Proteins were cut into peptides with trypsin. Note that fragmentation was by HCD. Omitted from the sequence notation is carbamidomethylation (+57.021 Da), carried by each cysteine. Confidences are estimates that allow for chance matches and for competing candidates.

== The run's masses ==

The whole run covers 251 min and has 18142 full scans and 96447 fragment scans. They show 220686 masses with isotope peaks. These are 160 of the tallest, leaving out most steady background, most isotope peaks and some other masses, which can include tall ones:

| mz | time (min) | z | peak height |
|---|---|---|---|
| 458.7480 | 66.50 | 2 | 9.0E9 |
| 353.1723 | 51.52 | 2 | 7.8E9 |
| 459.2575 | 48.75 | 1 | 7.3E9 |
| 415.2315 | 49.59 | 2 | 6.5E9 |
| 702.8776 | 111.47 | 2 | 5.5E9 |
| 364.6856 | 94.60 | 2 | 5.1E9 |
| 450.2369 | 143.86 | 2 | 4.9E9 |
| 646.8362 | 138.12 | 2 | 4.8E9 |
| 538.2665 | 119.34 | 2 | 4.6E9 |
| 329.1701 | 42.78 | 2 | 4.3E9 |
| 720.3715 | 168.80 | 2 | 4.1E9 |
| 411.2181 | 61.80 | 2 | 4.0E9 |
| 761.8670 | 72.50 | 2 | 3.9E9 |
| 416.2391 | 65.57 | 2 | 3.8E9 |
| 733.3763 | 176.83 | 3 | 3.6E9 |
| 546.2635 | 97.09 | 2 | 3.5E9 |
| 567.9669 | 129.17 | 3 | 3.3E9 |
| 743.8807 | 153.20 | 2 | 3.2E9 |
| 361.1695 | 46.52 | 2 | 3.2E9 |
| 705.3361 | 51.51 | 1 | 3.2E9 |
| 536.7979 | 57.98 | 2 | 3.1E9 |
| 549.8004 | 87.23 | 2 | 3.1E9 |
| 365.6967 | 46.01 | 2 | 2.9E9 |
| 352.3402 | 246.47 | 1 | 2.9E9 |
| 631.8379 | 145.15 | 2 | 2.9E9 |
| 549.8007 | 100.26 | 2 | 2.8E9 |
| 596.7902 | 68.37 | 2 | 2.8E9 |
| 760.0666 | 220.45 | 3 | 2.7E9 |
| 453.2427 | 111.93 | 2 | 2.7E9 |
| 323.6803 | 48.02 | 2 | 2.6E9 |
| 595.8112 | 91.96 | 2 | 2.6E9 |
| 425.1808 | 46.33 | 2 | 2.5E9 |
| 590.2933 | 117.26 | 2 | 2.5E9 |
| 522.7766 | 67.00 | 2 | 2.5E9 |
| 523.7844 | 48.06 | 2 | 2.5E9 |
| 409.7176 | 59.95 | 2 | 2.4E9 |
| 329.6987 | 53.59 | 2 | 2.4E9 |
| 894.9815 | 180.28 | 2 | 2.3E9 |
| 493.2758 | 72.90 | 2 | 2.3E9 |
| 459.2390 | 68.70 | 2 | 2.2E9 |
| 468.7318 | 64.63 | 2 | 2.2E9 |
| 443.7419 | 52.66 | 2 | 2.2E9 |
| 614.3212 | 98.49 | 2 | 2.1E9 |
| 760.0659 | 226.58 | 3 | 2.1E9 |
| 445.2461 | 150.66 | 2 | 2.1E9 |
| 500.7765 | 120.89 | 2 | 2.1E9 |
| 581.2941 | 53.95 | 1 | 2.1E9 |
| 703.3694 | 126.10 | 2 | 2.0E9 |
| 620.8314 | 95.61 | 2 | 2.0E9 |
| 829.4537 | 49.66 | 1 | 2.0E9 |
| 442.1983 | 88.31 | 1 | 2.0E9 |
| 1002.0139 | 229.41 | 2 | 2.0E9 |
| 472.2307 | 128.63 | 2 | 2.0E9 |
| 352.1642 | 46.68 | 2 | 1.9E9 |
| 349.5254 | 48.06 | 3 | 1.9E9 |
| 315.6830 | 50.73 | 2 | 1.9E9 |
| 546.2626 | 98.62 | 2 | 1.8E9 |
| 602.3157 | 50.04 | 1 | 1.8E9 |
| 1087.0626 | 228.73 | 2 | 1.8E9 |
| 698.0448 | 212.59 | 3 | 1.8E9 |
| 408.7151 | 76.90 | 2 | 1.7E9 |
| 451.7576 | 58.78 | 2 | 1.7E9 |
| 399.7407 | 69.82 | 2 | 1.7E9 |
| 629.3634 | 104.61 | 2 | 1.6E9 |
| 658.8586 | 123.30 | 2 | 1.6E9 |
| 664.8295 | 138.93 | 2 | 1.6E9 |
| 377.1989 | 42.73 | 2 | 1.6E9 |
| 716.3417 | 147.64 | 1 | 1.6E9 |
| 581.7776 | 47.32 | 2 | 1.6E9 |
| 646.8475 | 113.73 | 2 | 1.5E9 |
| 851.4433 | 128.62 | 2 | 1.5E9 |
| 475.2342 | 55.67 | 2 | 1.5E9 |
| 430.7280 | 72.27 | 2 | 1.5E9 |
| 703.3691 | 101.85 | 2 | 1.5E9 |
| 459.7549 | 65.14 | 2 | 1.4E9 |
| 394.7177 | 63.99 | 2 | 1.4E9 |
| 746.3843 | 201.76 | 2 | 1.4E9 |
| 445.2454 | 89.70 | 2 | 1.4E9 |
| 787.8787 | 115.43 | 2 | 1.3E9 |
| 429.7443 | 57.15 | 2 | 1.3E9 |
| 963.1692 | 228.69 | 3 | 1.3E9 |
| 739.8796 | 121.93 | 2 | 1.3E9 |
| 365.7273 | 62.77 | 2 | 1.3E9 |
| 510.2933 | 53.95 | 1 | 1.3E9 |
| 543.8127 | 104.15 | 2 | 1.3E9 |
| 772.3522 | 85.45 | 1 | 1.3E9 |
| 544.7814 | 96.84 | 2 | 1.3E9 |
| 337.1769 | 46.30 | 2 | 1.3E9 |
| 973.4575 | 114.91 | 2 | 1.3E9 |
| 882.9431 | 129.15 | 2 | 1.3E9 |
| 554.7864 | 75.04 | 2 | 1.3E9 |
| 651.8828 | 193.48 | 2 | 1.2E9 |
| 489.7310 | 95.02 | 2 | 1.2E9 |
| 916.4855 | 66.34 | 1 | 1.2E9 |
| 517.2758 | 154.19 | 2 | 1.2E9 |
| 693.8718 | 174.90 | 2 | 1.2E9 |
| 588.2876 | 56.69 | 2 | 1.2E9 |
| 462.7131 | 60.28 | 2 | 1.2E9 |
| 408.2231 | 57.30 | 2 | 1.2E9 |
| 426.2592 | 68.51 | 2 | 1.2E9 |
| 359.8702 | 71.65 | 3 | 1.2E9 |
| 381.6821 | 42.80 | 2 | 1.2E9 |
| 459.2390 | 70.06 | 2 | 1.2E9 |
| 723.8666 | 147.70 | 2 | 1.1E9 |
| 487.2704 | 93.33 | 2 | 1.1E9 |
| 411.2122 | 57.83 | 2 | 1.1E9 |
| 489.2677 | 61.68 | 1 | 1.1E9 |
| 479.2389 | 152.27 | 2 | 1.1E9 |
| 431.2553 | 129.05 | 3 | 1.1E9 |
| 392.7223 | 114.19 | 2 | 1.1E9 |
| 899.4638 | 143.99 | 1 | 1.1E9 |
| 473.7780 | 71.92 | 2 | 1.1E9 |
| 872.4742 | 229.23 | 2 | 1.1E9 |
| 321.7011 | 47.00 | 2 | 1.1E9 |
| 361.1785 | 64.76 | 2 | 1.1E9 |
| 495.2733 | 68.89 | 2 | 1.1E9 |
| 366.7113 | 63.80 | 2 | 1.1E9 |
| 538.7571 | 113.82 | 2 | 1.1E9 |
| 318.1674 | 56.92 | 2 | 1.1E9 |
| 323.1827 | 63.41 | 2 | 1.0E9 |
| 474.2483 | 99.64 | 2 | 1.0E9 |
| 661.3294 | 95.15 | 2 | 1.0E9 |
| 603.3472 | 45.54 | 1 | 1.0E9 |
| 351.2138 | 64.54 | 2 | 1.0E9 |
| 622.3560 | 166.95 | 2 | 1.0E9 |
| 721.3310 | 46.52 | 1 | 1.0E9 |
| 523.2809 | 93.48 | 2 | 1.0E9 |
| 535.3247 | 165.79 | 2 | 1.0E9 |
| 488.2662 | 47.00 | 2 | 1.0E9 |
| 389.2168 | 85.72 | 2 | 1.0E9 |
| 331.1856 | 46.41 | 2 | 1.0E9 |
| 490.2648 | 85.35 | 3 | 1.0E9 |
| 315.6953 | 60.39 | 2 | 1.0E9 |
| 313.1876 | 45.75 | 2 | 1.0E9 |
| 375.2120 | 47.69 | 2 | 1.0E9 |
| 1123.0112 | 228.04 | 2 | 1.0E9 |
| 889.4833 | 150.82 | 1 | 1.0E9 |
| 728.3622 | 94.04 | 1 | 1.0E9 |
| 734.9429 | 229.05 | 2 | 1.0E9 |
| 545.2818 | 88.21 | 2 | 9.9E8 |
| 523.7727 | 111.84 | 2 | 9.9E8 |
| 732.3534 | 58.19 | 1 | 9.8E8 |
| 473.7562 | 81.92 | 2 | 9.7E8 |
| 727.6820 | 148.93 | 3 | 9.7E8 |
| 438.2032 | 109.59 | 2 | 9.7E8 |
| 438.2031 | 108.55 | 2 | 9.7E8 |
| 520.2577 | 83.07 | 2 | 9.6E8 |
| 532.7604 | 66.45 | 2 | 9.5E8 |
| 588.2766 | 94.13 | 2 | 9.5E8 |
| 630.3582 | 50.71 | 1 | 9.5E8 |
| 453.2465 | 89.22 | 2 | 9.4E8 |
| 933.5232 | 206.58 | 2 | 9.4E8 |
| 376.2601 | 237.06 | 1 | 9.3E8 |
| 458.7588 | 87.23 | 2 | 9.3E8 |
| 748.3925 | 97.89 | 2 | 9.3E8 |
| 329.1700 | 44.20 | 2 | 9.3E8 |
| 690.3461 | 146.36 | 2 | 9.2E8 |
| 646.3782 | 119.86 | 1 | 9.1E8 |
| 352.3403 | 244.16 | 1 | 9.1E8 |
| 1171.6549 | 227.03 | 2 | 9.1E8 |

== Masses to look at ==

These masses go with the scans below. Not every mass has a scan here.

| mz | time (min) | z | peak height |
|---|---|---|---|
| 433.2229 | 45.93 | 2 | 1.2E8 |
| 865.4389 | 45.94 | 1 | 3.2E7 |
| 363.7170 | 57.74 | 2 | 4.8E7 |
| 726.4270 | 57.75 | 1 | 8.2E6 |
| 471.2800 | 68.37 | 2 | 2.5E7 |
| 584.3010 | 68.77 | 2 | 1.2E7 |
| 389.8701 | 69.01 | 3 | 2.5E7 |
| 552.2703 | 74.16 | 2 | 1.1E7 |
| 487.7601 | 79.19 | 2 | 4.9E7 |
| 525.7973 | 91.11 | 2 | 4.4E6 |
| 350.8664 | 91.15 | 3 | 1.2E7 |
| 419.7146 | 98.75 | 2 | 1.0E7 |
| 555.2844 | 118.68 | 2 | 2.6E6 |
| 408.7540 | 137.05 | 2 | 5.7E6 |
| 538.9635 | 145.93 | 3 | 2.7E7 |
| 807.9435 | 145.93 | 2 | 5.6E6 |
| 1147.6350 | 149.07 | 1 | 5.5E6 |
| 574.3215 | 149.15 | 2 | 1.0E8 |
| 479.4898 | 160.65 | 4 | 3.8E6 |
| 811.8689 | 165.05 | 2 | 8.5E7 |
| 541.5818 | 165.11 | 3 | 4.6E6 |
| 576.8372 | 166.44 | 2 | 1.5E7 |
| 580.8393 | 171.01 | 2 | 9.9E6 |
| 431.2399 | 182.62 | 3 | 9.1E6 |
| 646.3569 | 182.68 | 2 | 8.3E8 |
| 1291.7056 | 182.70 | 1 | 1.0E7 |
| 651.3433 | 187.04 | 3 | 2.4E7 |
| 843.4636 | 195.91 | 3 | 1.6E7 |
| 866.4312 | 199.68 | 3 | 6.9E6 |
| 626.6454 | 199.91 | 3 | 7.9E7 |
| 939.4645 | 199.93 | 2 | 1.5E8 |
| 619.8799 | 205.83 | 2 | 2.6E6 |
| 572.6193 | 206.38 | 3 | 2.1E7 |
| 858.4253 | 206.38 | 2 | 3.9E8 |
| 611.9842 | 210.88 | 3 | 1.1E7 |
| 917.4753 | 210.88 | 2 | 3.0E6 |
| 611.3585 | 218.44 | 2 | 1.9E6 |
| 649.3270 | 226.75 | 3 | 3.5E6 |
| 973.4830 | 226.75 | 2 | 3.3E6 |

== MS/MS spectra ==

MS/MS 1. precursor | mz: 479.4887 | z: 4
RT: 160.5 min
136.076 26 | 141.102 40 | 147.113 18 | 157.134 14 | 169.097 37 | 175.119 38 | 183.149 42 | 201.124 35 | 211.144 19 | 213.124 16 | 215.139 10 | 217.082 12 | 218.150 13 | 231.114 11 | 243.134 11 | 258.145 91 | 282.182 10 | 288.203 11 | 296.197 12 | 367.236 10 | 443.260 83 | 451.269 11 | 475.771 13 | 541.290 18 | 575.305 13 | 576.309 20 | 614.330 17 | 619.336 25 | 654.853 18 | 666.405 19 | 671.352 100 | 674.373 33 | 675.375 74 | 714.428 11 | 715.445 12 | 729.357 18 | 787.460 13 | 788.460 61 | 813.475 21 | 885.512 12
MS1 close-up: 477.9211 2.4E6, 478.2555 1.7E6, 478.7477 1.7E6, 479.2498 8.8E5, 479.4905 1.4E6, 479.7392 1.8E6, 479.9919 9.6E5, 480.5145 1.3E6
Possible identities:
1. FGDTDAAGVMHFHQLLR, 99%
Matched peaks: 175.119 = y1, 288.203 = y2, 475.771 = y7^2, 541.290 = y8^2, 619.336 = y10^2, 654.853 = y11^2, 666.405 = y5, 813.475 = y6

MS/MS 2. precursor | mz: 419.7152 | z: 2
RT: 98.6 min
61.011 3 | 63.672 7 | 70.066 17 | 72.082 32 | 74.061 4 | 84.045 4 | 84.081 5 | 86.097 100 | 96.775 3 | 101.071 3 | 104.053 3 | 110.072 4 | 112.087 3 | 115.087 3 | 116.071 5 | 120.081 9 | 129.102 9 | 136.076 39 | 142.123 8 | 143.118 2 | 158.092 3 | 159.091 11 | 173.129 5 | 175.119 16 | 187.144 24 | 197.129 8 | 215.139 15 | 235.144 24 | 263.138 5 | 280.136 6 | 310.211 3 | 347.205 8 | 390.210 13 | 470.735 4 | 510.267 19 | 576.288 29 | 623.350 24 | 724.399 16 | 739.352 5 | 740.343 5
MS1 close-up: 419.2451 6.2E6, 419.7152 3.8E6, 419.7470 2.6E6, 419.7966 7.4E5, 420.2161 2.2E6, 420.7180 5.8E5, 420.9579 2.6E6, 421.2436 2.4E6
Possible identities:
1. VYWGTGR, 95%
Matched peaks: 72.082 = immonium V, 74.061 = immonium T, 112.087 = immonium R-NH3, 136.076 = immonium Y, 158.092 = y1-NH3, 159.091 = immonium W, 175.119 = y1, 235.144 = a2, 263.138 = b2, 280.136 = y5-NH3^2, 390.210 = y4, 576.288 = y5, 739.352 = y6

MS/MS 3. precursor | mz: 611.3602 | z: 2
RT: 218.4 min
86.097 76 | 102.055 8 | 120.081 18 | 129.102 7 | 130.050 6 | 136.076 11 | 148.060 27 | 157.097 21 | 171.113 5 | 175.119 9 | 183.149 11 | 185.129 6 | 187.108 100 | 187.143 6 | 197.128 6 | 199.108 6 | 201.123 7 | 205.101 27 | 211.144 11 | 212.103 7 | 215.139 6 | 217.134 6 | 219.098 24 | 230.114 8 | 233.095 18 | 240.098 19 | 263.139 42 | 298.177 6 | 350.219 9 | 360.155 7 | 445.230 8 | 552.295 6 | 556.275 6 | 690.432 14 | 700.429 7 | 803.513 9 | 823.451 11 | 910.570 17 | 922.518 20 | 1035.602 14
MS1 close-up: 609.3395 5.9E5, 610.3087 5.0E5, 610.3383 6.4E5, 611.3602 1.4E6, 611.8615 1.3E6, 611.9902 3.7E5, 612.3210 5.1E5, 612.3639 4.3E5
Possible identities:
1. TMLNLLHVLPA, 60%
Matched peaks: 86.097 = immonium L/I, 183.149 = internal LP-CO, 187.108 = y2, 205.101 = a2, 211.144 = internal LP, 233.095 = b2, 350.219 = internal LHV, 556.275 = b5-NH3, 823.451 = b7, 922.518 = b8, 1035.602 = b9

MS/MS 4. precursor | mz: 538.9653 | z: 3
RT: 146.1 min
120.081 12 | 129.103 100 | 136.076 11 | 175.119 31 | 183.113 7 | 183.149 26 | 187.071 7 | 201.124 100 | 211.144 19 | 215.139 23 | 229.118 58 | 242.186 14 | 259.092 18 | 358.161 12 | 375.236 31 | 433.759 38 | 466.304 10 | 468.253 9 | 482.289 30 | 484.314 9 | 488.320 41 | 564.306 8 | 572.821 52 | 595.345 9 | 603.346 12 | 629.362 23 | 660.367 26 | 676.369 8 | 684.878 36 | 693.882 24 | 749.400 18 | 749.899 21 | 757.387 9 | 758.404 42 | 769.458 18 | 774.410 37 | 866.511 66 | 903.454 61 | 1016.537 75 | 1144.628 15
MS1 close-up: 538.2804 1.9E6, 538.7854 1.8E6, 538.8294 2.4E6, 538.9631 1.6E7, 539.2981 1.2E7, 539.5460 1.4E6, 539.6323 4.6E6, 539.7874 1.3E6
Possible identities:
1. VEEIKLENGDISLR, 99%
Matched peaks: 175.119 = y1, 201.124 = a2, 229.118 = b2, 242.186 = internal IK, 259.092 = internal EE, 358.161 = b3, 375.236 = y3, 484.314 = internal EIKL, 488.320 = y4, 564.306 = y10-NH3^2, 572.821 = y10^2, 603.346 = y5, 629.362 = y11^2, 660.367 = y6, 684.878 = y12-H2O^2, 693.882 = y12^2, 749.400 = y13-H2O^2, 749.899 = y13-H2O^2 isotope, 757.387 = y7-NH3, 758.404 = y13^2, 774.410 = y7, 903.454 = y8, 1016.537 = y9, 1144.628 = y10

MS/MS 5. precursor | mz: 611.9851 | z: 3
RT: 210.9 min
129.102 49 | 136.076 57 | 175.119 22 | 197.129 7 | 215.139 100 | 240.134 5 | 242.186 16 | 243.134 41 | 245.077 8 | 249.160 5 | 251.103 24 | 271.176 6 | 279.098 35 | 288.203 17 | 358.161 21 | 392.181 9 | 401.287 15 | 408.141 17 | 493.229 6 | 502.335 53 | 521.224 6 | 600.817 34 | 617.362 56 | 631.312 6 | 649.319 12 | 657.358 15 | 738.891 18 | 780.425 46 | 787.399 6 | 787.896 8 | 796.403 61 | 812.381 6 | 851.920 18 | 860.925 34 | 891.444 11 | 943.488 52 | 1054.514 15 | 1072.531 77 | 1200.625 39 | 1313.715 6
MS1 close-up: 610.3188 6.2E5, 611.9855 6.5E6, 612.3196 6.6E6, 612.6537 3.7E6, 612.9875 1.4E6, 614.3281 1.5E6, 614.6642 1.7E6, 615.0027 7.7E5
Possible identities:
1. LEDYLKEYYDTILR, 99%
Matched peaks: 136.076 = immonium Y, 175.119 = y1, 215.139 = a2, 242.186 = internal LK, 243.134 = b2, 245.077 = internal ED, 251.103 = internal DY-CO, 271.176 = y2-NH3, 279.098 = internal DY, 288.203 = y2, 358.161 = b3, 392.181 = internal DYL, 401.287 = y3, 408.141 = internal EDY, 493.229 = a4, 502.335 = y4, 521.224 = b4, 600.817 = y9^2, 617.362 = y5, 657.358 = y10^2, 738.891 = y11^2, 780.425 = y6, 787.399 = y12-H2O^2, 787.896 = y12-NH3^2, 796.403 = y12^2, 851.920 = y13-H2O^2, 860.925 = y13^2, 891.444 = b7, 943.488 = y7, 1054.514 = b8, 1072.531 = y8, 1200.625 = y9, 1313.715 = y10

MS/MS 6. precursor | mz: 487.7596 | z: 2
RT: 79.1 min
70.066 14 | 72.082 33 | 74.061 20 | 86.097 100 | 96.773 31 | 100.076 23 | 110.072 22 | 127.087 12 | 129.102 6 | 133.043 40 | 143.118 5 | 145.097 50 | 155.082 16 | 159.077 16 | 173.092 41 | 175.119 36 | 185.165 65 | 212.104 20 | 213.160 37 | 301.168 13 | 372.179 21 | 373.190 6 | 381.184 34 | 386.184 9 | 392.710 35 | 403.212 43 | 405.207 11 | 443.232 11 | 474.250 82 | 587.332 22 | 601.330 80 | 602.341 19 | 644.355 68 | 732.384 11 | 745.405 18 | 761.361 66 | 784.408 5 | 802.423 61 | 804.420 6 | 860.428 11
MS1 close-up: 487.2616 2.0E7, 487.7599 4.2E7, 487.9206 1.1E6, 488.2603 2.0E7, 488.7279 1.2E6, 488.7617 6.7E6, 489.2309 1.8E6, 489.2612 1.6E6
Possible identities:
1. ATGTGIAPMR, 99%
Matched peaks: 70.066 = immonium P, 74.061 = immonium T, 86.097 = immonium L/I, 145.097 = a2, 155.082 = b2-H2O, 159.077 = internal TG, 173.092 = b2, 175.119 = y1, 212.104 = b3-H2O, 386.184 = y3-NH3, 392.710 = y8-H2O^2, 403.212 = y3, 443.232 = y9-H2O^2, 474.250 = y4, 587.332 = y5, 644.355 = y6, 745.405 = y7, 784.408 = y8-H2O, 802.423 = y8

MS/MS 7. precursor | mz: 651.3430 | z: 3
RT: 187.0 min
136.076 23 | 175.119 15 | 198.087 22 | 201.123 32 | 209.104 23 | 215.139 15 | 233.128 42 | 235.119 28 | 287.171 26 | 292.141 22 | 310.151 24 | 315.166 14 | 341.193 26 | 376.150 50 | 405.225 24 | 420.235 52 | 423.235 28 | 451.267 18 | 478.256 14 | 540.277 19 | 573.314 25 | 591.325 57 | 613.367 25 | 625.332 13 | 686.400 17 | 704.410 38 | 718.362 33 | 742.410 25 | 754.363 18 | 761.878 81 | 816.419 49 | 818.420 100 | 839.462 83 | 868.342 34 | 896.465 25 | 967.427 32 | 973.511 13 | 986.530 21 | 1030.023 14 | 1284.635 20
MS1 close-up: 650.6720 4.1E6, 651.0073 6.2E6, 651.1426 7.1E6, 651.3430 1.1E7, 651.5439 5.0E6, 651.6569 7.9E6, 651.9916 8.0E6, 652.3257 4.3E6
Possible identities:
1. LSGGLYIVTARQDDAAGSR with an M+2 precursor, 65%
Matched peaks: 136.076 = immonium Y, 175.119 = y1, 201.123 = b2, 287.171 = a4, 315.166 = b4, 573.314 = b6-H2O, 591.325 = b6, 686.400 = b7-H2O, 704.410 = b7, 761.878 = y14^2, 816.419 = b16^2, 818.420 = y15^2

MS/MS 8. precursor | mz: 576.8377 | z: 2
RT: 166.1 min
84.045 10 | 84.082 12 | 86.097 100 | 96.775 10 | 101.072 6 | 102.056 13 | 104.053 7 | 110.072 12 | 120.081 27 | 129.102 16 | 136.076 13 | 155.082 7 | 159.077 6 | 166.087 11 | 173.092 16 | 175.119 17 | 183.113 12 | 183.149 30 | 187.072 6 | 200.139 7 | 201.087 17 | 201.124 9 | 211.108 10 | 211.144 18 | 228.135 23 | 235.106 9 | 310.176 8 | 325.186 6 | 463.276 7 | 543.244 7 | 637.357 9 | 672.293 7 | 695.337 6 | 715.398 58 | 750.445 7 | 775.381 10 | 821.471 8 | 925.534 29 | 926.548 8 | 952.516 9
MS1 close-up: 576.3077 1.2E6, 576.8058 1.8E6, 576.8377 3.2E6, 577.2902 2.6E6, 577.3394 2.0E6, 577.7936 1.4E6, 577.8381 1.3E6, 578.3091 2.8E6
Possible identities:
1. LNPLPDVLSGK, 90%
Matched peaks: 84.082 = immonium K-NH3, 86.097 = immonium L/I, 129.102 = y1-H2O, 183.113 = internal LS-H2O, 183.149 = internal PL-CO, 200.139 = a2, 201.124 = internal LS, 211.108 = b2-NH3, 211.144 = internal PL, 228.135 = b2, 325.186 = b3, 463.276 = y9^2, 715.398 = y7, 925.534 = y9

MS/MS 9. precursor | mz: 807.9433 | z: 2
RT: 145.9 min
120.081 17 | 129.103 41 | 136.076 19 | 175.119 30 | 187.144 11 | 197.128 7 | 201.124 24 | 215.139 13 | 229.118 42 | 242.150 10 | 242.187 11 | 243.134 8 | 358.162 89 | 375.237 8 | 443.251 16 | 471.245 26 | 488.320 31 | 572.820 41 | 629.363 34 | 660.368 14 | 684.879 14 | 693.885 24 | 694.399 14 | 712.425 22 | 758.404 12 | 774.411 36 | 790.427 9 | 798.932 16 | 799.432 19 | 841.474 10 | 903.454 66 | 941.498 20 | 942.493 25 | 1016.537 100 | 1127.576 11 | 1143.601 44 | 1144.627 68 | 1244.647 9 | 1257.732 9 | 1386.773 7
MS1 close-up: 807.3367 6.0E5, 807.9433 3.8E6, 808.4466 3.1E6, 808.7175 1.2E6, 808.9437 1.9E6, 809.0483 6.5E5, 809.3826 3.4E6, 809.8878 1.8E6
The same neutral mass as scan 4, at another charge and at about the same time. Recurring here: scan 4's y7, y8, y9, y10, y10^2, y11^2, y12^2 and y13^2.
Possible identities:
1. VEEIKLENGDISLR, 99%
Matched peaks: 175.119 = y1, 201.124 = a2, 215.139 = internal EI-CO, 229.118 = b2, 242.187 = internal IK, 243.134 = internal EI, 358.162 = b3, 375.237 = y3, 443.251 = a4, 471.245 = b4, 488.320 = y4, 572.820 = y10^2, 629.363 = y11^2, 660.368 = y6, 684.879 = y12-H2O^2, 693.885 = y12^2, 712.425 = b6, 758.404 = y13^2, 774.411 = y7, 798.932 = precursor-H2O^2, 799.432 = precursor-NH3^2, 841.474 = b7, 903.454 = y8, 1016.537 = y9, 1144.627 = y10, 1386.773 = y12

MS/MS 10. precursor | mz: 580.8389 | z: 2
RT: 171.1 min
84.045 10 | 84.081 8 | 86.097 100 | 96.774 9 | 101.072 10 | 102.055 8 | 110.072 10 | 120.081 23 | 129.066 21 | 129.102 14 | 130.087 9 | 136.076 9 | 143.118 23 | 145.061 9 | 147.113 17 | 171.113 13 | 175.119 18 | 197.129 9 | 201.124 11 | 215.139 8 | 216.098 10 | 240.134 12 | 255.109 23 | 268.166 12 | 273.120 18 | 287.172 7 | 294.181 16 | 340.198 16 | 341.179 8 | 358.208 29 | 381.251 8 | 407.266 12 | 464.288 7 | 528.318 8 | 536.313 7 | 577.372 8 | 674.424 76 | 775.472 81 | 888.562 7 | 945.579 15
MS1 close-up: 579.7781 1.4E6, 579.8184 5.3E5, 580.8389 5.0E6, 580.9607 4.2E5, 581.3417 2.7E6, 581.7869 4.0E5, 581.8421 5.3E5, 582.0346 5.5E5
Possible identities:
1. AGSGITPGLLFK, 99%
Matched peaks: 84.081 = immonium K-NH3, 86.097 = immonium L/I, 101.072 = a2, 120.081 = immonium F, 129.066 = b2, 129.102 = y1-H2O, 130.087 = y1-NH3, 143.118 = internal GI-CO, 145.061 = internal GS, 147.113 = y1, 171.113 = internal GI, 197.129 = internal IT-H2O, 215.139 = internal IT, 216.098 = b3, 255.109 = b4-H2O, 268.166 = internal PGL, 273.120 = b4, 294.181 = y2, 381.251 = internal PGLL, 407.266 = y3, 464.288 = y9-H2O^2, 528.318 = internal PGLLF, 536.313 = y11-H2O^2, 577.372 = y5, 674.424 = y6, 775.472 = y7, 888.562 = y8, 945.579 = y9

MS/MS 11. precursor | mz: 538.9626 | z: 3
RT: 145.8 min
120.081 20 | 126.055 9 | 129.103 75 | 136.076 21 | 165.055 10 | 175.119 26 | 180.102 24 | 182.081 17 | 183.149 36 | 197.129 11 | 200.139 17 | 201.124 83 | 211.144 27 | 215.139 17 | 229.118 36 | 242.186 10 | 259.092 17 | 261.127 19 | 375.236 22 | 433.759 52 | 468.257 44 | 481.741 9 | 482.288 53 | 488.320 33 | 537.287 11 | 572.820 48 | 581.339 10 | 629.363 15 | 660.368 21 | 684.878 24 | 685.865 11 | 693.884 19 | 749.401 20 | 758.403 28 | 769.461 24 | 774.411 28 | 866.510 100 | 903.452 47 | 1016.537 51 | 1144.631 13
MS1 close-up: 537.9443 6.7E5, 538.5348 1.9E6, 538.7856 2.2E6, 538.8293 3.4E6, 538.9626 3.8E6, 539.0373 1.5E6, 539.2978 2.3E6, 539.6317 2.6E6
Same neutral mass as scan 9, in a different charge state and at about the same time. The peaks in common include scan 9's y7, y8, y9, y10, y10^2, y11^2, y12^2 and y13^2.
Possible identities:
1. VEEIKLENGDISLR, 99%
Matched peaks: 175.119 = y1, 201.124 = a2, 229.118 = b2, 242.186 = internal IK, 259.092 = internal EE, 375.236 = y3, 488.320 = y4, 572.820 = y10^2, 629.363 = y11^2, 660.368 = y6, 684.878 = y12-H2O^2, 693.884 = y12^2, 749.401 = y13-H2O^2, 758.403 = y13^2, 774.411 = y7, 903.452 = y8, 1016.537 = y9, 1144.631 = y10

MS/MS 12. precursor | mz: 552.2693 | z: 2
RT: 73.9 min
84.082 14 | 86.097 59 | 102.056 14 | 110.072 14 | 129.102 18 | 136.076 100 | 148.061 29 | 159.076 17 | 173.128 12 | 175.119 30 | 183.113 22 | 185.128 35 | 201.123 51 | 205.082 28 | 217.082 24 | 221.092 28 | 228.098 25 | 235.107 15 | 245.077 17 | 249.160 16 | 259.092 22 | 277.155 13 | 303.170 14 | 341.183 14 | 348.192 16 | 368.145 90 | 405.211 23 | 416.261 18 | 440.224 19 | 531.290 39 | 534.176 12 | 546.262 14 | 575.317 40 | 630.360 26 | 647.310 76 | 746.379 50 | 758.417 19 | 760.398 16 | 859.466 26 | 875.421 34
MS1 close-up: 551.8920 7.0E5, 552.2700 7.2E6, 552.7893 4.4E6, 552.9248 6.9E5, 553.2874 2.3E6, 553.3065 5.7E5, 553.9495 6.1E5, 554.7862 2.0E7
Possible identities:
1. EVDGQGLTER, 80%
Matched peaks: 86.097 = immonium L/I, 102.056 = a1, 175.119 = y1, 201.123 = a2, 405.211 = y3, 575.317 = y5, 760.398 = y7, 875.421 = y8

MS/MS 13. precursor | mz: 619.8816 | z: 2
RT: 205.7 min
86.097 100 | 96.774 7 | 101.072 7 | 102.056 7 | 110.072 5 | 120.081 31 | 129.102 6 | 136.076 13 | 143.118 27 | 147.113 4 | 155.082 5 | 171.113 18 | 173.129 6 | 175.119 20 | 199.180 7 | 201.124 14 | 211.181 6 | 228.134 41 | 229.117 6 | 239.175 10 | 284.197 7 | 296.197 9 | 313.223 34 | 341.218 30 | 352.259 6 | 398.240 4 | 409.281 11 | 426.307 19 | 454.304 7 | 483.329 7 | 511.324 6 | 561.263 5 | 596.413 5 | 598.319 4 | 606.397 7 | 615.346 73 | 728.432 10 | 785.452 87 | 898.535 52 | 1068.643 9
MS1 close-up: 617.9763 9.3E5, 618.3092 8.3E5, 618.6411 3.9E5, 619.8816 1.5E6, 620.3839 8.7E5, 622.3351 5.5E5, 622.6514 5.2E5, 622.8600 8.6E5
Possible identities:
1. GLGLLGIPTLER, 99%
Matched peaks: 86.097 = immonium L/I, 102.056 = immonium E, 143.118 = a2, 171.113 = b2, 175.119 = y1, 228.134 = b3, 284.197 = internal LGL, 313.223 = a4, 341.218 = b4, 426.307 = a5, 454.304 = b5, 483.329 = a6, 511.324 = b6, 598.319 = y5-NH3, 606.397 = b7-H2O, 615.346 = y5, 728.432 = y6, 785.452 = y7, 898.535 = y8, 1068.643 = y10

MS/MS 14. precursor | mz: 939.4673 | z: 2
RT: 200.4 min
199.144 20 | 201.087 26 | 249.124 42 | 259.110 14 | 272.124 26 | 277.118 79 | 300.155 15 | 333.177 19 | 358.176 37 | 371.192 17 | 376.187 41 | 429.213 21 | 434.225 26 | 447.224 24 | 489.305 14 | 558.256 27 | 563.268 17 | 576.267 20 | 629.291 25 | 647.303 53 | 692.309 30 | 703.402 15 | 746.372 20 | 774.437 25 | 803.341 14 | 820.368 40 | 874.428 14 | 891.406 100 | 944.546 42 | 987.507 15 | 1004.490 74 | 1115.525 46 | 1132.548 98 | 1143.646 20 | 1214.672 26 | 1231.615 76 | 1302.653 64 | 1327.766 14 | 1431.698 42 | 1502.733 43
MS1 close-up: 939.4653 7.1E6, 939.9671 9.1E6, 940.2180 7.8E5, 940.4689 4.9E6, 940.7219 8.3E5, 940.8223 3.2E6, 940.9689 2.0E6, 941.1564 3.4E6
Possible identities:
1. EFVAEAVQLAQEETGEK, 99%
Matched peaks: 201.087 = internal AE, 249.124 = a2, 259.110 = b2-H2O, 272.124 = internal AEA, 277.118 = b2, 300.155 = internal VAE, 333.177 = y3, 358.176 = b3-H2O, 371.192 = internal VAEA, 376.187 = b3, 429.213 = b4-H2O, 434.225 = y4, 447.224 = b4, 558.256 = b5-H2O, 563.268 = y5, 576.267 = b5, 629.291 = b6-H2O, 647.303 = b6, 692.309 = y6, 746.372 = b7, 803.341 = y7-NH3, 820.368 = y7, 874.428 = b8, 891.406 = y8, 987.507 = b9, 1004.490 = y9, 1115.525 = y10-NH3, 1132.548 = y10, 1231.615 = y11, 1302.653 = y12, 1431.698 = y13, 1502.733 = y14

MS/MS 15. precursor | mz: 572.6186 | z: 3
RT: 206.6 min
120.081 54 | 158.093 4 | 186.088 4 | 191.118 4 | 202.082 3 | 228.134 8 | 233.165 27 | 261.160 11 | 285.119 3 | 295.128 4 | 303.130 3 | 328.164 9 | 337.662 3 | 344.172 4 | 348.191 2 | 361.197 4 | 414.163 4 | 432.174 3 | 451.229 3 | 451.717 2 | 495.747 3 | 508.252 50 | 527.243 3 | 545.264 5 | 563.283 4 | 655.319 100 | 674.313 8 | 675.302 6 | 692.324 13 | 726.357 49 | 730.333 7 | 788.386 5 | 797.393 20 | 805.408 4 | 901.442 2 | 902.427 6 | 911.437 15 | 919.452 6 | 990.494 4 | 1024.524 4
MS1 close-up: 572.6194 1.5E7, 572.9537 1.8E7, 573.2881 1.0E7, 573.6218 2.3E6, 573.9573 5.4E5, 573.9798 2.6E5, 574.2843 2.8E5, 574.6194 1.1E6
Possible identities:
1. FLSNTELNAAFGRFE, 99%
Matched peaks: 120.081 = immonium F, 158.093 = internal NA-CO, 186.088 = internal NA, 202.082 = internal SN, 228.134 = internal LN, 233.165 = a2, 261.160 = b2, 285.119 = internal SNT-H2O, 295.128 = y2, 303.130 = internal SNT, 328.164 = y5^2, 348.191 = b3, 361.197 = internal FGR, 432.174 = internal SNTE, 451.229 = y3, 508.252 = y4, 563.283 = b5, 655.319 = y5, 674.313 = b6-H2O, 675.302 = b6-NH3, 692.324 = b6, 726.357 = y6, 788.386 = b7-NH3, 797.393 = y7, 805.408 = b7, 901.442 = b8-H2O, 902.427 = b8-NH3, 911.437 = y8, 919.452 = b8, 990.494 = b9, 1024.524 = y9

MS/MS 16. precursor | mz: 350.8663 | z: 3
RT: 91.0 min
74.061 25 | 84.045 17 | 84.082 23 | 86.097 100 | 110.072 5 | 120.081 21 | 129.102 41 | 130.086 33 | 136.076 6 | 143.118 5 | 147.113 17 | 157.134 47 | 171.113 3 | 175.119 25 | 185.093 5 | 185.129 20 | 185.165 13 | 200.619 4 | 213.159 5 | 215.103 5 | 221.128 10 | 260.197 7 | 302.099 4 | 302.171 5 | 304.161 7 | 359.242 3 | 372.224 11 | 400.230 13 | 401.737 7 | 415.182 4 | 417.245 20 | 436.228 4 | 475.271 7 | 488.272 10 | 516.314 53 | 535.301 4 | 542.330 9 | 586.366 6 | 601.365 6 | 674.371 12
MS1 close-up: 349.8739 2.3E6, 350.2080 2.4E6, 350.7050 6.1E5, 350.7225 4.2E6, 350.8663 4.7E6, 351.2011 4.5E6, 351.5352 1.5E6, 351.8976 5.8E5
Possible identities:
1. TFKDGELIK, 99%
Matched peaks: 74.061 = y1^2, 84.045 = immonium E-H2O, 84.082 = immonium K-NH3, 86.097 = immonium L/I, 120.081 = immonium F, 129.102 = y1-H2O, 130.086 = y1-NH3, 147.113 = y1, 221.128 = a2, 260.197 = y2, 302.099 = internal DGE, 401.737 = y7^2, 415.182 = internal DGEL, 475.271 = y8^2, 674.371 = y6

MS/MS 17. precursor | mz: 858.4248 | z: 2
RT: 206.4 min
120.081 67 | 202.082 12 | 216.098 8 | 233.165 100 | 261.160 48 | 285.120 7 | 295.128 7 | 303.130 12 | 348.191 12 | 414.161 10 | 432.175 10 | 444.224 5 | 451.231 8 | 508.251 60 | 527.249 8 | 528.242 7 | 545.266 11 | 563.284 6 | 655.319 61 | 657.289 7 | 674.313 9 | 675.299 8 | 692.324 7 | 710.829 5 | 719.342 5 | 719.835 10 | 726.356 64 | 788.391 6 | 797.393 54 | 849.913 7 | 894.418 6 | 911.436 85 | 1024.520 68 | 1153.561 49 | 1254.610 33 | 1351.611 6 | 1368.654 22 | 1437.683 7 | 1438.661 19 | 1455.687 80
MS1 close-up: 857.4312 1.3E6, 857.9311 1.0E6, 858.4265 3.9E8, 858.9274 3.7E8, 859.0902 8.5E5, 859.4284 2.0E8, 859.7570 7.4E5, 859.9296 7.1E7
The same neutral mass as scan 15, at another charge and at about the same time. The peaks in common include scan 15's y2, y3, y4, y5, y6, y7, y8 and y9.
Possible identities:
1. FLSNTELNAAFGRFE, 99%
Matched peaks: 120.081 = immonium F, 202.082 = internal SN, 216.098 = internal NT, 233.165 = a2, 261.160 = b2, 285.120 = internal SNT-H2O, 295.128 = y2, 303.130 = internal SNT, 348.191 = b3, 432.175 = internal SNTE, 444.224 = b4-H2O, 451.231 = y3, 508.251 = y4, 563.284 = b5, 655.319 = y5, 674.313 = b6-H2O, 675.299 = b6-NH3, 692.324 = b6, 719.342 = y13-H2O^2, 719.835 = y13-NH3^2, 726.356 = y6, 797.393 = y7, 849.913 = precursor-NH3^2, 894.418 = y8-NH3, 911.436 = y8, 1024.520 = y9, 1153.561 = y10, 1254.610 = y11, 1368.654 = y12, 1437.683 = y13-H2O, 1438.661 = y13-NH3, 1455.687 = y13

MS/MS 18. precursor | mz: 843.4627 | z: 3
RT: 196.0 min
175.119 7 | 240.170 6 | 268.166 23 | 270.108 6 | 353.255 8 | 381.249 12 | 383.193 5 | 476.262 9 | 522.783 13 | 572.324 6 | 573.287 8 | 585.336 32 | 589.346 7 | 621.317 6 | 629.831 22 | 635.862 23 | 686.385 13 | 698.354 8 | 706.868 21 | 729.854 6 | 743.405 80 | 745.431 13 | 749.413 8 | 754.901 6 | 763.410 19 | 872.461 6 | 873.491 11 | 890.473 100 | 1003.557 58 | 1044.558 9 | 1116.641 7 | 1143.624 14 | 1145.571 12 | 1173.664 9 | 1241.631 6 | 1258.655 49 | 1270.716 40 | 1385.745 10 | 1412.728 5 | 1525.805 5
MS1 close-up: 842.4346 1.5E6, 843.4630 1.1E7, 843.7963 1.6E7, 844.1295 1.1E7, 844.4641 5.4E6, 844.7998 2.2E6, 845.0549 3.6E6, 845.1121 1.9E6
Possible identities:
1. LPQHLGVQGNVDPGLLFGTPEAIR, 99%
Matched peaks: 175.119 = y1, 268.166 = internal PGL, 270.108 = internal DPG, 381.249 = internal PGLL, 383.193 = internal DPGL, 476.262 = b4, 522.783 = b10^2, 585.336 = y5, 589.346 = b5, 621.317 = b12-NH3^2, 629.831 = b12^2, 635.862 = y12^2, 686.385 = y6, 698.354 = b14-NH3^2, 706.868 = b14^2, 743.405 = y7, 745.431 = b7, 754.901 = b15-NH3^2, 763.410 = b15^2, 872.461 = y8-H2O, 873.491 = b8, 890.473 = y8, 1003.557 = y9, 1044.558 = b10, 1116.641 = y10, 1143.624 = b11, 1173.664 = y11, 1241.631 = b12-NH3, 1258.655 = b12, 1270.716 = y12, 1385.745 = y13, 1412.728 = b14, 1525.805 = b15

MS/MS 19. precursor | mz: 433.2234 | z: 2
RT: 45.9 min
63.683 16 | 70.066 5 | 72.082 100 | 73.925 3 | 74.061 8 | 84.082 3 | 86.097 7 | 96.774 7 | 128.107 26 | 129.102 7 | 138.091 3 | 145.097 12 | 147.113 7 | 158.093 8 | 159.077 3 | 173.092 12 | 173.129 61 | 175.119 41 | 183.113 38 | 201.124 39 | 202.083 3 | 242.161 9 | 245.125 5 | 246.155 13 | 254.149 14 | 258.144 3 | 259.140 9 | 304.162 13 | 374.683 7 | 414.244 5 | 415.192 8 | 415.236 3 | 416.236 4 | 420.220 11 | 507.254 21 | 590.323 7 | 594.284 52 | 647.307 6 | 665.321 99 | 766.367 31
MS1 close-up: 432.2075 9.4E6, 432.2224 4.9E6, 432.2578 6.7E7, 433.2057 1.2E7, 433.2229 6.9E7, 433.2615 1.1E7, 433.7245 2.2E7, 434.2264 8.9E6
Possible identities:
1. VTASSGSTR, 99%
Matched peaks: 72.082 = immonium V, 74.061 = immonium T, 145.097 = internal TA-CO, 158.093 = y1-NH3, 159.077 = internal AS, 173.092 = internal TA, 173.129 = a2, 175.119 = y1, 183.113 = b2-H2O, 201.124 = b2, 245.125 = y5-H2O^2, 254.149 = b3-H2O, 259.140 = y2-NH3, 374.683 = y8-H2O^2, 420.220 = y4, 507.254 = y5, 594.284 = y6, 647.307 = y7-H2O, 665.321 = y7, 766.367 = y8

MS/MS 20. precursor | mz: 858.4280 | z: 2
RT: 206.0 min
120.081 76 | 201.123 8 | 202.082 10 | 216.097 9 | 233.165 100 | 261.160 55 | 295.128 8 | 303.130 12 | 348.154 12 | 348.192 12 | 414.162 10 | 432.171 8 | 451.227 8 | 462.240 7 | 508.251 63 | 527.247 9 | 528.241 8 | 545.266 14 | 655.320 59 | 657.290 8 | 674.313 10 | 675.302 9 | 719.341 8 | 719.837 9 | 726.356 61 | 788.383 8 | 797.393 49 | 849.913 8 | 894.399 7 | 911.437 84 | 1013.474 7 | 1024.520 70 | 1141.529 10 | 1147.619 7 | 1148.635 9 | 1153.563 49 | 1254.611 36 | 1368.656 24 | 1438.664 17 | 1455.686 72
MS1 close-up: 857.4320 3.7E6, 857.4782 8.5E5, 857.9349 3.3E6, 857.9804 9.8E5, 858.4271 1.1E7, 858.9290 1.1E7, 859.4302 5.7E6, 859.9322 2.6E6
The same precursor as scan 17 and at about the same time. The peaks in common include scan 17's y6, y7, y8, y9, y10, y11, y12 and y13.
Possible identities:
1. FLSNTELNAAFGRFE, 99%
Matched peaks: 120.081 = immonium F, 201.123 = internal LS, 202.082 = internal SN, 216.097 = internal NT, 233.165 = a2, 261.160 = b2, 295.128 = y2, 303.130 = internal SNT, 348.192 = b3, 432.171 = internal SNTE, 451.227 = y3, 462.240 = b4, 508.251 = y4, 655.320 = y5, 674.313 = b6-H2O, 675.302 = b6-NH3, 719.341 = y13-H2O^2, 719.837 = y13-NH3^2, 726.356 = y6, 788.383 = b7-NH3, 797.393 = y7, 849.913 = precursor-NH3^2, 911.437 = y8, 1024.520 = y9, 1153.563 = y10, 1254.611 = y11, 1368.656 = y12, 1438.664 = y13-NH3, 1455.686 = y13

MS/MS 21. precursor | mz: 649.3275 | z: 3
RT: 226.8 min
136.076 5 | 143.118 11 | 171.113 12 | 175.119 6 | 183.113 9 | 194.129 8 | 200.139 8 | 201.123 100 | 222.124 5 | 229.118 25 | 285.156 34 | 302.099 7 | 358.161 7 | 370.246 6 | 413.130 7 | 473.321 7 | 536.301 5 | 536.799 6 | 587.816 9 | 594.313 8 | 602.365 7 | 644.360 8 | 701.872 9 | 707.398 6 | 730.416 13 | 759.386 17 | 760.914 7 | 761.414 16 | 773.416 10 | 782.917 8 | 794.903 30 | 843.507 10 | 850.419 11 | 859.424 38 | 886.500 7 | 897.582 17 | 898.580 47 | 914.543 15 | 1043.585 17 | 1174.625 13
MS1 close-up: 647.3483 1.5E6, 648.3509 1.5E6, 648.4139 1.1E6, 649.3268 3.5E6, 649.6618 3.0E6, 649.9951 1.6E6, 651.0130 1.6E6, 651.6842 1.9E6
Possible identities:
1. DLEADDLMEALQEGLRK, 99%
Matched peaks: 143.118 = internal GL-CO, 171.113 = internal GL, 200.139 = y3-NH3^2, 201.123 = a2, 229.118 = b2, 302.099 = internal ADD, 358.161 = b3, 473.321 = y4, 587.816 = y10^2, 602.365 = y5, 644.360 = y11^2, 701.872 = y12^2, 730.416 = y6, 759.386 = y13^2, 794.903 = y14^2, 843.507 = y7, 850.419 = y15-H2O^2, 859.424 = y15^2, 914.543 = y8, 1043.585 = y9, 1174.625 = y10

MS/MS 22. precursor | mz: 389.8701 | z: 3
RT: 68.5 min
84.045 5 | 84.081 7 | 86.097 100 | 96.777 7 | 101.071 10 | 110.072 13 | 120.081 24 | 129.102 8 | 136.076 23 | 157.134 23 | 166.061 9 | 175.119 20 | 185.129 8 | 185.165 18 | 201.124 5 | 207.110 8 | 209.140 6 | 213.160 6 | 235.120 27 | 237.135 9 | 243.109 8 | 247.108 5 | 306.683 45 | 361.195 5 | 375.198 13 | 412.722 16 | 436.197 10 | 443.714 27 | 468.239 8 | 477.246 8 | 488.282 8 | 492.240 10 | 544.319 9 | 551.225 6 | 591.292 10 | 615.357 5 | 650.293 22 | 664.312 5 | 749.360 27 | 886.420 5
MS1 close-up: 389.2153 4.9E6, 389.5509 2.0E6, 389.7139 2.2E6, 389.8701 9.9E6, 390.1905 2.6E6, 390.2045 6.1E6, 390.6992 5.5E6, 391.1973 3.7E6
Possible identities:
1. LAPHVVDCTR, 99%
Matched peaks: 86.097 = immonium L/I, 110.072 = immonium H, 157.134 = a2, 175.119 = y1, 185.129 = b2, 209.140 = internal HV-CO, 235.120 = internal PH, 237.135 = internal HV, 436.197 = y3, 443.714 = y7^2, 492.240 = y8^2, 551.225 = y4, 650.293 = y5, 749.360 = y6, 886.420 = y7

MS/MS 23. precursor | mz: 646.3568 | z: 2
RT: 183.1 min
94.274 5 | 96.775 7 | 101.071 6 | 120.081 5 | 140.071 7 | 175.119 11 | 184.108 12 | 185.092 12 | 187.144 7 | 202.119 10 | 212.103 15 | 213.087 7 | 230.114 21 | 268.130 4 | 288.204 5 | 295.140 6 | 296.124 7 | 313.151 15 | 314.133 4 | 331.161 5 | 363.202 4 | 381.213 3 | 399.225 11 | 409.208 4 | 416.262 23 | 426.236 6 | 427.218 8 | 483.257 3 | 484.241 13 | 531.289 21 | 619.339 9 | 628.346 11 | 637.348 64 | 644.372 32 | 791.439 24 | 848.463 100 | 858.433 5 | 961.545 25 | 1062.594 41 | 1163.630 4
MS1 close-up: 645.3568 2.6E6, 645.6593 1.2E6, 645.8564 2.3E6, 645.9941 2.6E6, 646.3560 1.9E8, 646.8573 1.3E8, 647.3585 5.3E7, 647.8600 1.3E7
Possible identities:
1. QTTLGFIDQLR, 99%
Matched peaks: 101.071 = a1, 120.081 = immonium F, 175.119 = y1, 202.119 = a2, 212.103 = b2-H2O, 213.087 = b2-NH3, 230.114 = b2, 288.204 = y2, 313.151 = b3-H2O, 314.133 = b3-NH3, 331.161 = b3, 416.262 = y3, 426.236 = b4-H2O, 427.218 = b4-NH3, 483.257 = b5-H2O, 484.241 = b5-NH3, 531.289 = y4, 637.348 = precursor-H2O^2, 644.372 = y5, 791.439 = y6, 848.463 = y7, 858.433 = b8-H2O, 961.545 = y8, 1062.594 = y9

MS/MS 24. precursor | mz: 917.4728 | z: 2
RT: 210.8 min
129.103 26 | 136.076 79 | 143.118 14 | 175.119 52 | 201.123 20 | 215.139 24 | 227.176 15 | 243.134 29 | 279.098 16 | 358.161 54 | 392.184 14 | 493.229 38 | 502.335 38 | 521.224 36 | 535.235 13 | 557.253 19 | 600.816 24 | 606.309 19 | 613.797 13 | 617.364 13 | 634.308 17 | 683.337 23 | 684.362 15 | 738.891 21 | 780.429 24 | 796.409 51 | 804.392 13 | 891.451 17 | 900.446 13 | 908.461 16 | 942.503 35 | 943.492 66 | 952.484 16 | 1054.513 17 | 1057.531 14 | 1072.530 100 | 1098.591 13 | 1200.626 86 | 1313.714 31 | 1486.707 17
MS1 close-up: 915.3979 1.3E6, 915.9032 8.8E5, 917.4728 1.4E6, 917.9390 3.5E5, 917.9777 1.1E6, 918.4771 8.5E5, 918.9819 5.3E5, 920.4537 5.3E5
Same neutral mass as scan 5, in a different charge state and at about the same time. Recurring here: that scan's y6, y7, y8, y9, y9^2, y10, y11^2 and y12^2.
Possible identities:
1. LEDYLKEYYDTILR, 99%
Matched peaks: 136.076 = immonium Y, 175.119 = y1, 215.139 = a2, 227.176 = internal IL, 243.134 = b2, 279.098 = internal DY, 358.161 = b3, 392.184 = internal DYL, 493.229 = a4, 502.335 = y4, 521.224 = b4, 600.816 = y9^2, 617.364 = y5, 634.308 = b5, 738.891 = y11^2, 780.429 = y6, 796.409 = y12^2, 891.451 = b7, 908.461 = precursor-H2O^2, 943.492 = y7, 1054.513 = b8, 1072.530 = y8, 1200.626 = y9, 1313.714 = y10

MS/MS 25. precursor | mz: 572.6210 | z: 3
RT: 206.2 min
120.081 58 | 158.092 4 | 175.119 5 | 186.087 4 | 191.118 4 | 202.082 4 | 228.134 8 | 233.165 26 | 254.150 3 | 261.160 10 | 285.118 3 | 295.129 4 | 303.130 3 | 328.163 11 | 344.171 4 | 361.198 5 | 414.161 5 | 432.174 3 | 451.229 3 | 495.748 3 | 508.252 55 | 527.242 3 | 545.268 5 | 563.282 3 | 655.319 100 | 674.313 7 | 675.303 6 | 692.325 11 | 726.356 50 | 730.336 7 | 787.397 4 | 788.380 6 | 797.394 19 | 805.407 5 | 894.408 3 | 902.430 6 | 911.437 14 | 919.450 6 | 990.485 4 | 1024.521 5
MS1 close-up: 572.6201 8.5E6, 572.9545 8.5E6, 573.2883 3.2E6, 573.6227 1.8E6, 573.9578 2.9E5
Same neutral mass as scan 20, in a different charge state and at about the same time. The peaks in common include that scan's y2, y3, y4, y5, y6, y7, y8 and y9.
Possible identities:
1. FLSNTELNAAFGRFE, 99%
Matched peaks: 120.081 = immonium F, 158.092 = internal NA-CO, 186.087 = internal NA, 202.082 = internal SN, 228.134 = internal LN, 233.165 = a2, 261.160 = b2, 285.118 = internal SNT-H2O, 295.129 = y2, 303.130 = internal SNT, 328.163 = y5^2, 361.198 = internal FGR, 432.174 = internal SNTE, 451.229 = y3, 508.252 = y4, 545.268 = b5-H2O, 563.282 = b5, 655.319 = y5, 674.313 = b6-H2O, 675.303 = b6-NH3, 692.325 = b6, 726.356 = y6, 787.397 = b7-H2O, 788.380 = b7-NH3, 797.394 = y7, 805.407 = b7, 894.408 = y8-NH3, 902.430 = b8-NH3, 911.437 = y8, 919.450 = b8, 990.485 = b9, 1024.521 = y9

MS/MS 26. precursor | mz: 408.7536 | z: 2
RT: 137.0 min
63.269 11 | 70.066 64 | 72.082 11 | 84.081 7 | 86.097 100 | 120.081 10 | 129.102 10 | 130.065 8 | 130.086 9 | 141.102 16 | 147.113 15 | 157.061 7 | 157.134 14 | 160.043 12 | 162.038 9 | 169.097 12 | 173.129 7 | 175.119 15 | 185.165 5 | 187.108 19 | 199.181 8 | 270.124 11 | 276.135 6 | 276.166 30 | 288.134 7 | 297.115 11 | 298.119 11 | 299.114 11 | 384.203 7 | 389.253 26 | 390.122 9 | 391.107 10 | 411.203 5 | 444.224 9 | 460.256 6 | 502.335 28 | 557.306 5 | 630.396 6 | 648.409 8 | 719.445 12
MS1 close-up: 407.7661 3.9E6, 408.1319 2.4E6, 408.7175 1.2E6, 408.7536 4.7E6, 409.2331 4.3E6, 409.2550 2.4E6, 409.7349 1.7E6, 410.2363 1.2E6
Possible identities:
1. PAFQLIK, 80%
Matched peaks: 70.066 = immonium P, 84.081 = immonium K-NH3, 86.097 = immonium L/I, 120.081 = immonium F, 129.102 = y1-H2O, 130.086 = y1-NH3, 141.102 = a2, 147.113 = y1, 169.097 = b2, 276.135 = internal FQ, 444.224 = b4, 460.256 = internal AFQL, 557.306 = b5, 648.409 = y5, 719.445 = y6

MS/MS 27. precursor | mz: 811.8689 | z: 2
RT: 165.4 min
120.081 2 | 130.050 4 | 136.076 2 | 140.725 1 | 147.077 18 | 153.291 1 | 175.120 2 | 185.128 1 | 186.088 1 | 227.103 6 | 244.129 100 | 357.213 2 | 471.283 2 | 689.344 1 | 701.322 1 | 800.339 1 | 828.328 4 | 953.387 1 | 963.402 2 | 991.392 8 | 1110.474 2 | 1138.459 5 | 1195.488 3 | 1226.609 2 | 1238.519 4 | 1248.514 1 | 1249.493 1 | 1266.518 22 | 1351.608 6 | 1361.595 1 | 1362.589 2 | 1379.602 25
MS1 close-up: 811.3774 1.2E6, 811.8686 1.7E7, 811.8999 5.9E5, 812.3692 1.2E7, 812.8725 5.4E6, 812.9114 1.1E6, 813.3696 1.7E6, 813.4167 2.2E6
Possible identities:
1. GQQFDDHYFGAIPQ, 99%
Matched peaks: 120.081 = immonium F, 130.050 = y1-NH3, 136.076 = immonium Y, 147.077 = y1, 185.128 = internal AI, 186.088 = b2, 227.103 = y2-NH3, 244.129 = y2, 357.213 = y3, 828.328 = b7, 963.402 = a8, 991.392 = b8, 1138.459 = b9, 1195.488 = b10, 1238.519 = a11, 1248.514 = b11-H2O, 1249.493 = b11-NH3, 1266.518 = b11, 1351.608 = a12, 1361.595 = b12-H2O, 1379.602 = b12

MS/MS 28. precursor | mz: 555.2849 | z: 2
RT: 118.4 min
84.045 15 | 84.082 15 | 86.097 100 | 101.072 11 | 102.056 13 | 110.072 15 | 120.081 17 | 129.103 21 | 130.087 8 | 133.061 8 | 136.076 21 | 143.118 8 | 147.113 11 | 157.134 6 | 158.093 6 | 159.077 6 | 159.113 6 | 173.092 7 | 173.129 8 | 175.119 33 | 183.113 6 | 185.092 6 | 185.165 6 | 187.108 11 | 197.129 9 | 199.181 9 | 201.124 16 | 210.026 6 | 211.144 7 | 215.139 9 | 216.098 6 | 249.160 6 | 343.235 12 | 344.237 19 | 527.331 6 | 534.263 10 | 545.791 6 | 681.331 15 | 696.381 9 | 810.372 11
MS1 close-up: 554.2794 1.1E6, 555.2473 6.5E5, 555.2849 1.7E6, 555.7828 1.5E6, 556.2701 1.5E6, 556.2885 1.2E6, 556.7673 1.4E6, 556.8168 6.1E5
Possible identities:
1. VSLEFSSGGAR, 99%
Matched peaks: 84.045 = immonium E-H2O, 86.097 = immonium L/I, 102.056 = immonium E, 120.081 = immonium F, 158.093 = y1-NH3, 159.113 = a2, 173.129 = internal SL-CO, 175.119 = y1, 183.113 = internal SL-H2O, 187.108 = b2, 201.124 = internal SL, 534.263 = y6, 681.331 = y7, 810.372 = y8

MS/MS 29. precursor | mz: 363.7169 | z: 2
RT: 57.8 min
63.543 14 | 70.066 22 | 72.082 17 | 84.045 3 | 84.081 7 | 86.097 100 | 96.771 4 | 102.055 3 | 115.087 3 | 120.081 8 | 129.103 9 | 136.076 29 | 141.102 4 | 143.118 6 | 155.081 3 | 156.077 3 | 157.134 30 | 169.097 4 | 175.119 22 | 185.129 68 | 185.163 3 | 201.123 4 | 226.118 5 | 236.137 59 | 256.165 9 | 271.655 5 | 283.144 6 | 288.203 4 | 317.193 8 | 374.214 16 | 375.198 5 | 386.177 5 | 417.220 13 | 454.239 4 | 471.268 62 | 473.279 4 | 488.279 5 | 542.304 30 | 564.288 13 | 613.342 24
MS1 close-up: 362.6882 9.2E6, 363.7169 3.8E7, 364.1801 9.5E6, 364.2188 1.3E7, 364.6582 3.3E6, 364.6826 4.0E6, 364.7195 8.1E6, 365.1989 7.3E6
Possible identities:
1. IAAPGAAR, 99%
Matched peaks: 70.066 = immonium P, 86.097 = immonium L/I, 141.102 = internal AP-CO, 155.081 = internal PG, 157.134 = a2, 169.097 = internal AP, 175.119 = y1, 185.129 = b2, 226.118 = internal APG, 236.137 = y5^2, 256.165 = b3, 271.655 = y6^2, 317.193 = y3, 374.214 = y4, 454.239 = y5-NH3, 471.268 = y5, 542.304 = y6, 613.342 = y7

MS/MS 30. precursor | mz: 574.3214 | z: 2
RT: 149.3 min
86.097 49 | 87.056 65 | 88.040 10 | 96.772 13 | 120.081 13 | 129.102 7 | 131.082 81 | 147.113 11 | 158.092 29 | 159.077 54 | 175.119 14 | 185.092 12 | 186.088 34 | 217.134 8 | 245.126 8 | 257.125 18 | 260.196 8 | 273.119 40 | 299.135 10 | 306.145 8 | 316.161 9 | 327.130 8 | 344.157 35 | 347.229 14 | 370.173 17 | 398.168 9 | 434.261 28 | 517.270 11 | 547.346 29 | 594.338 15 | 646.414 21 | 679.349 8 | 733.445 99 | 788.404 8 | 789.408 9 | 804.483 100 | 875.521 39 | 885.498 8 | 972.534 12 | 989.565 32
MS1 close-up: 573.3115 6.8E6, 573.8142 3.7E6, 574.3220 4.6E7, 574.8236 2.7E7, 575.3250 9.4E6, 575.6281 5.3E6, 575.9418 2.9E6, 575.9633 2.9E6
Possible identities:
1. SANAASVLSSLK, 99%
Matched peaks: 86.097 = immonium L/I, 87.056 = immonium N, 129.102 = y1-H2O, 131.082 = a2, 147.113 = y1, 158.092 = internal AN-CO, 159.077 = b2, 186.088 = internal AN, 245.126 = a3, 257.125 = internal ANA, 260.196 = y2, 273.119 = b3, 316.161 = a4, 327.130 = b4-NH3, 344.157 = b4, 347.229 = y3, 398.168 = b5-NH3, 434.261 = y4, 547.346 = y5, 646.414 = y6, 733.445 = y7, 804.483 = y8, 875.521 = y9, 972.534 = y10-NH3, 989.565 = y10

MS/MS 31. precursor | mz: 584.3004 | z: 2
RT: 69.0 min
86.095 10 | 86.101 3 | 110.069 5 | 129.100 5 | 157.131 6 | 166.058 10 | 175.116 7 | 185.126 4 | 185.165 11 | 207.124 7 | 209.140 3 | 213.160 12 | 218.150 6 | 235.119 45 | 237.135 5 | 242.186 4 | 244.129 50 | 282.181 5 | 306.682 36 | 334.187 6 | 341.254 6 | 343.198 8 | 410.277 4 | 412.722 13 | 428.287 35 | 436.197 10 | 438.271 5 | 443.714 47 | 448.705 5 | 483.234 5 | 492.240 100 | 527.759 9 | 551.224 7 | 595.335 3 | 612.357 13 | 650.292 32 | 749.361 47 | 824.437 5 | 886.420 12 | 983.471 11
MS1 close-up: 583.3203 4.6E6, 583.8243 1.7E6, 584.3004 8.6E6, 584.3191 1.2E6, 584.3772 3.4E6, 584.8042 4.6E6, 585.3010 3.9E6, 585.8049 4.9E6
The same neutral mass as scan 22, in a different charge state and at about the same time. Recurring here: that scan's y1, y3, y4, y5, y6, y7, y7^2 and y8^2.
Possible identities:
1. LAPHVVDCTR, 99%
Matched peaks: 86.095 = immonium L/I, 110.069 = immonium H, 157.131 = a2, 175.116 = y1, 185.126 = b2, 207.124 = internal PH-CO, 209.140 = internal HV-CO, 235.119 = internal PH, 237.135 = internal HV, 282.181 = b3, 334.187 = internal PHV, 436.197 = y3, 443.714 = y7^2, 483.234 = y8-H2O^2, 492.240 = y8^2, 527.759 = y9^2, 551.224 = y4, 650.292 = y5, 749.361 = y6, 886.420 = y7, 983.471 = y8

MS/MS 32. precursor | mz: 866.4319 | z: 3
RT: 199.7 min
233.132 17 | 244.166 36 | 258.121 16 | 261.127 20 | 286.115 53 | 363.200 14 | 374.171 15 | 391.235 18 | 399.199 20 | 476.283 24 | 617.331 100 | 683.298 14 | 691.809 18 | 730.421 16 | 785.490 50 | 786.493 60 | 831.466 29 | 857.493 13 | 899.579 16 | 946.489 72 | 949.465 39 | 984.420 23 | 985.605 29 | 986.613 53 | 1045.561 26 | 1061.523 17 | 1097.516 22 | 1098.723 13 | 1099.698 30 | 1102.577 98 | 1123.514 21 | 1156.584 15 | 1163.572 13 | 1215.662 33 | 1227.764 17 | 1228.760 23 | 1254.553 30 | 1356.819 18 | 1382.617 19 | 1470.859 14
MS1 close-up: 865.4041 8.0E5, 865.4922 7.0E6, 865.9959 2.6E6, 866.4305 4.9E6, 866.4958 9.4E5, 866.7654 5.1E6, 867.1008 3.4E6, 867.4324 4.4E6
Possible identities:
1. EGDVKGSSNAGVMQLGVDTLPEFPK and a sodium ion in place of a proton (+21.982 Da), position not fixed by the fragments, 40%
Matched peaks: 244.166 = y2, 374.171 = internal PEF, 391.235 = y3, 617.331 = y5, 683.298 = b14-NH3^2, 691.809 = b14^2, 730.421 = y6, 831.466 = y7, 946.489 = y8, 1045.561 = y9, 1102.577 = y10, 1123.514 = b12, 1215.662 = y11, 1254.553 = b13, 1382.617 = b14

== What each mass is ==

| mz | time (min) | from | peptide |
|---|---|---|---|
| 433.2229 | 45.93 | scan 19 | VTASSGSTR |
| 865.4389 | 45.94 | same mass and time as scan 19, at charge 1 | VTASSGSTR |
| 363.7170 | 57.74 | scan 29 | IAAPGAAR |
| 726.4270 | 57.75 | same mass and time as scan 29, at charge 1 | IAAPGAAR |
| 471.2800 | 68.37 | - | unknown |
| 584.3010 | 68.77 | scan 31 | LAPHVVDCTR |
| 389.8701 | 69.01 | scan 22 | LAPHVVDCTR |
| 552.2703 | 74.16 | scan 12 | EVDGQGLTER (uncertain) |
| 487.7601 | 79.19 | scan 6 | ATGTGIAPMR |
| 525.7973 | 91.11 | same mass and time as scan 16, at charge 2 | TFKDGELIK |
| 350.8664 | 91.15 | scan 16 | TFKDGELIK |
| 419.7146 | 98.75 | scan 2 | VYWGTGR |
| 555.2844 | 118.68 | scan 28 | VSLEFSSGGAR |
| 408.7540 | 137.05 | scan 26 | PAFQLIK (uncertain) |
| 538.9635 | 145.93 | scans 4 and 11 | VEEIKLENGDISLR |
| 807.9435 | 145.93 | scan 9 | VEEIKLENGDISLR |
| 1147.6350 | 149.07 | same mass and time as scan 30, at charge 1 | SANAASVLSSLK |
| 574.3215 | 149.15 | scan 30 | SANAASVLSSLK |
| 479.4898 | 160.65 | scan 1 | FGDTDAAGVMHFHQLLR |
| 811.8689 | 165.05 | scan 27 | GQQFDDHYFGAIPQ |
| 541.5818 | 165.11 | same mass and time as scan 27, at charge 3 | GQQFDDHYFGAIPQ |
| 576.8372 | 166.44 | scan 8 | LNPLPDVLSGK |
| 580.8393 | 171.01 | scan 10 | AGSGITPGLLFK |
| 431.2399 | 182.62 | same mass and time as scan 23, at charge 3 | QTTLGFIDQLR |
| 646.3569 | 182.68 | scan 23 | QTTLGFIDQLR |
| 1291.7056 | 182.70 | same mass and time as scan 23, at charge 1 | QTTLGFIDQLR |
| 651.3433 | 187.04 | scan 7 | LSGGLYIVTARQDDAAGSR with an M+2 precursor (uncertain) |
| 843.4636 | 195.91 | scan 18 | LPQHLGVQGNVDPGLLFGTPEAIR |
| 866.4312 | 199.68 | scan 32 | EGDVKGSSNAGVMQLGVDTLPEFPK plus a sodium ion in place of a proton (+21.982 Da), site not determined (only a guess) |
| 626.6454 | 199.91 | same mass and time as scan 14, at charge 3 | EFVAEAVQLAQEETGEK |
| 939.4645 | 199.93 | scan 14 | EFVAEAVQLAQEETGEK |
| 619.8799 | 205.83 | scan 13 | GLGLLGIPTLER |
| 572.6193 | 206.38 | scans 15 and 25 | FLSNTELNAAFGRFE |
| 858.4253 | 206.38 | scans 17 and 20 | FLSNTELNAAFGRFE |
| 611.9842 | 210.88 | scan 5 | LEDYLKEYYDTILR |
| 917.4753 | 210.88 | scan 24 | LEDYLKEYYDTILR |
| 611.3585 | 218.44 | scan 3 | TMLNLLHVLPA (uncertain) |
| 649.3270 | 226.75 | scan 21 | DLEADDLMEALQEGLRK |
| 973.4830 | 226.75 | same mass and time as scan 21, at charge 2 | DLEADDLMEALQEGLRK |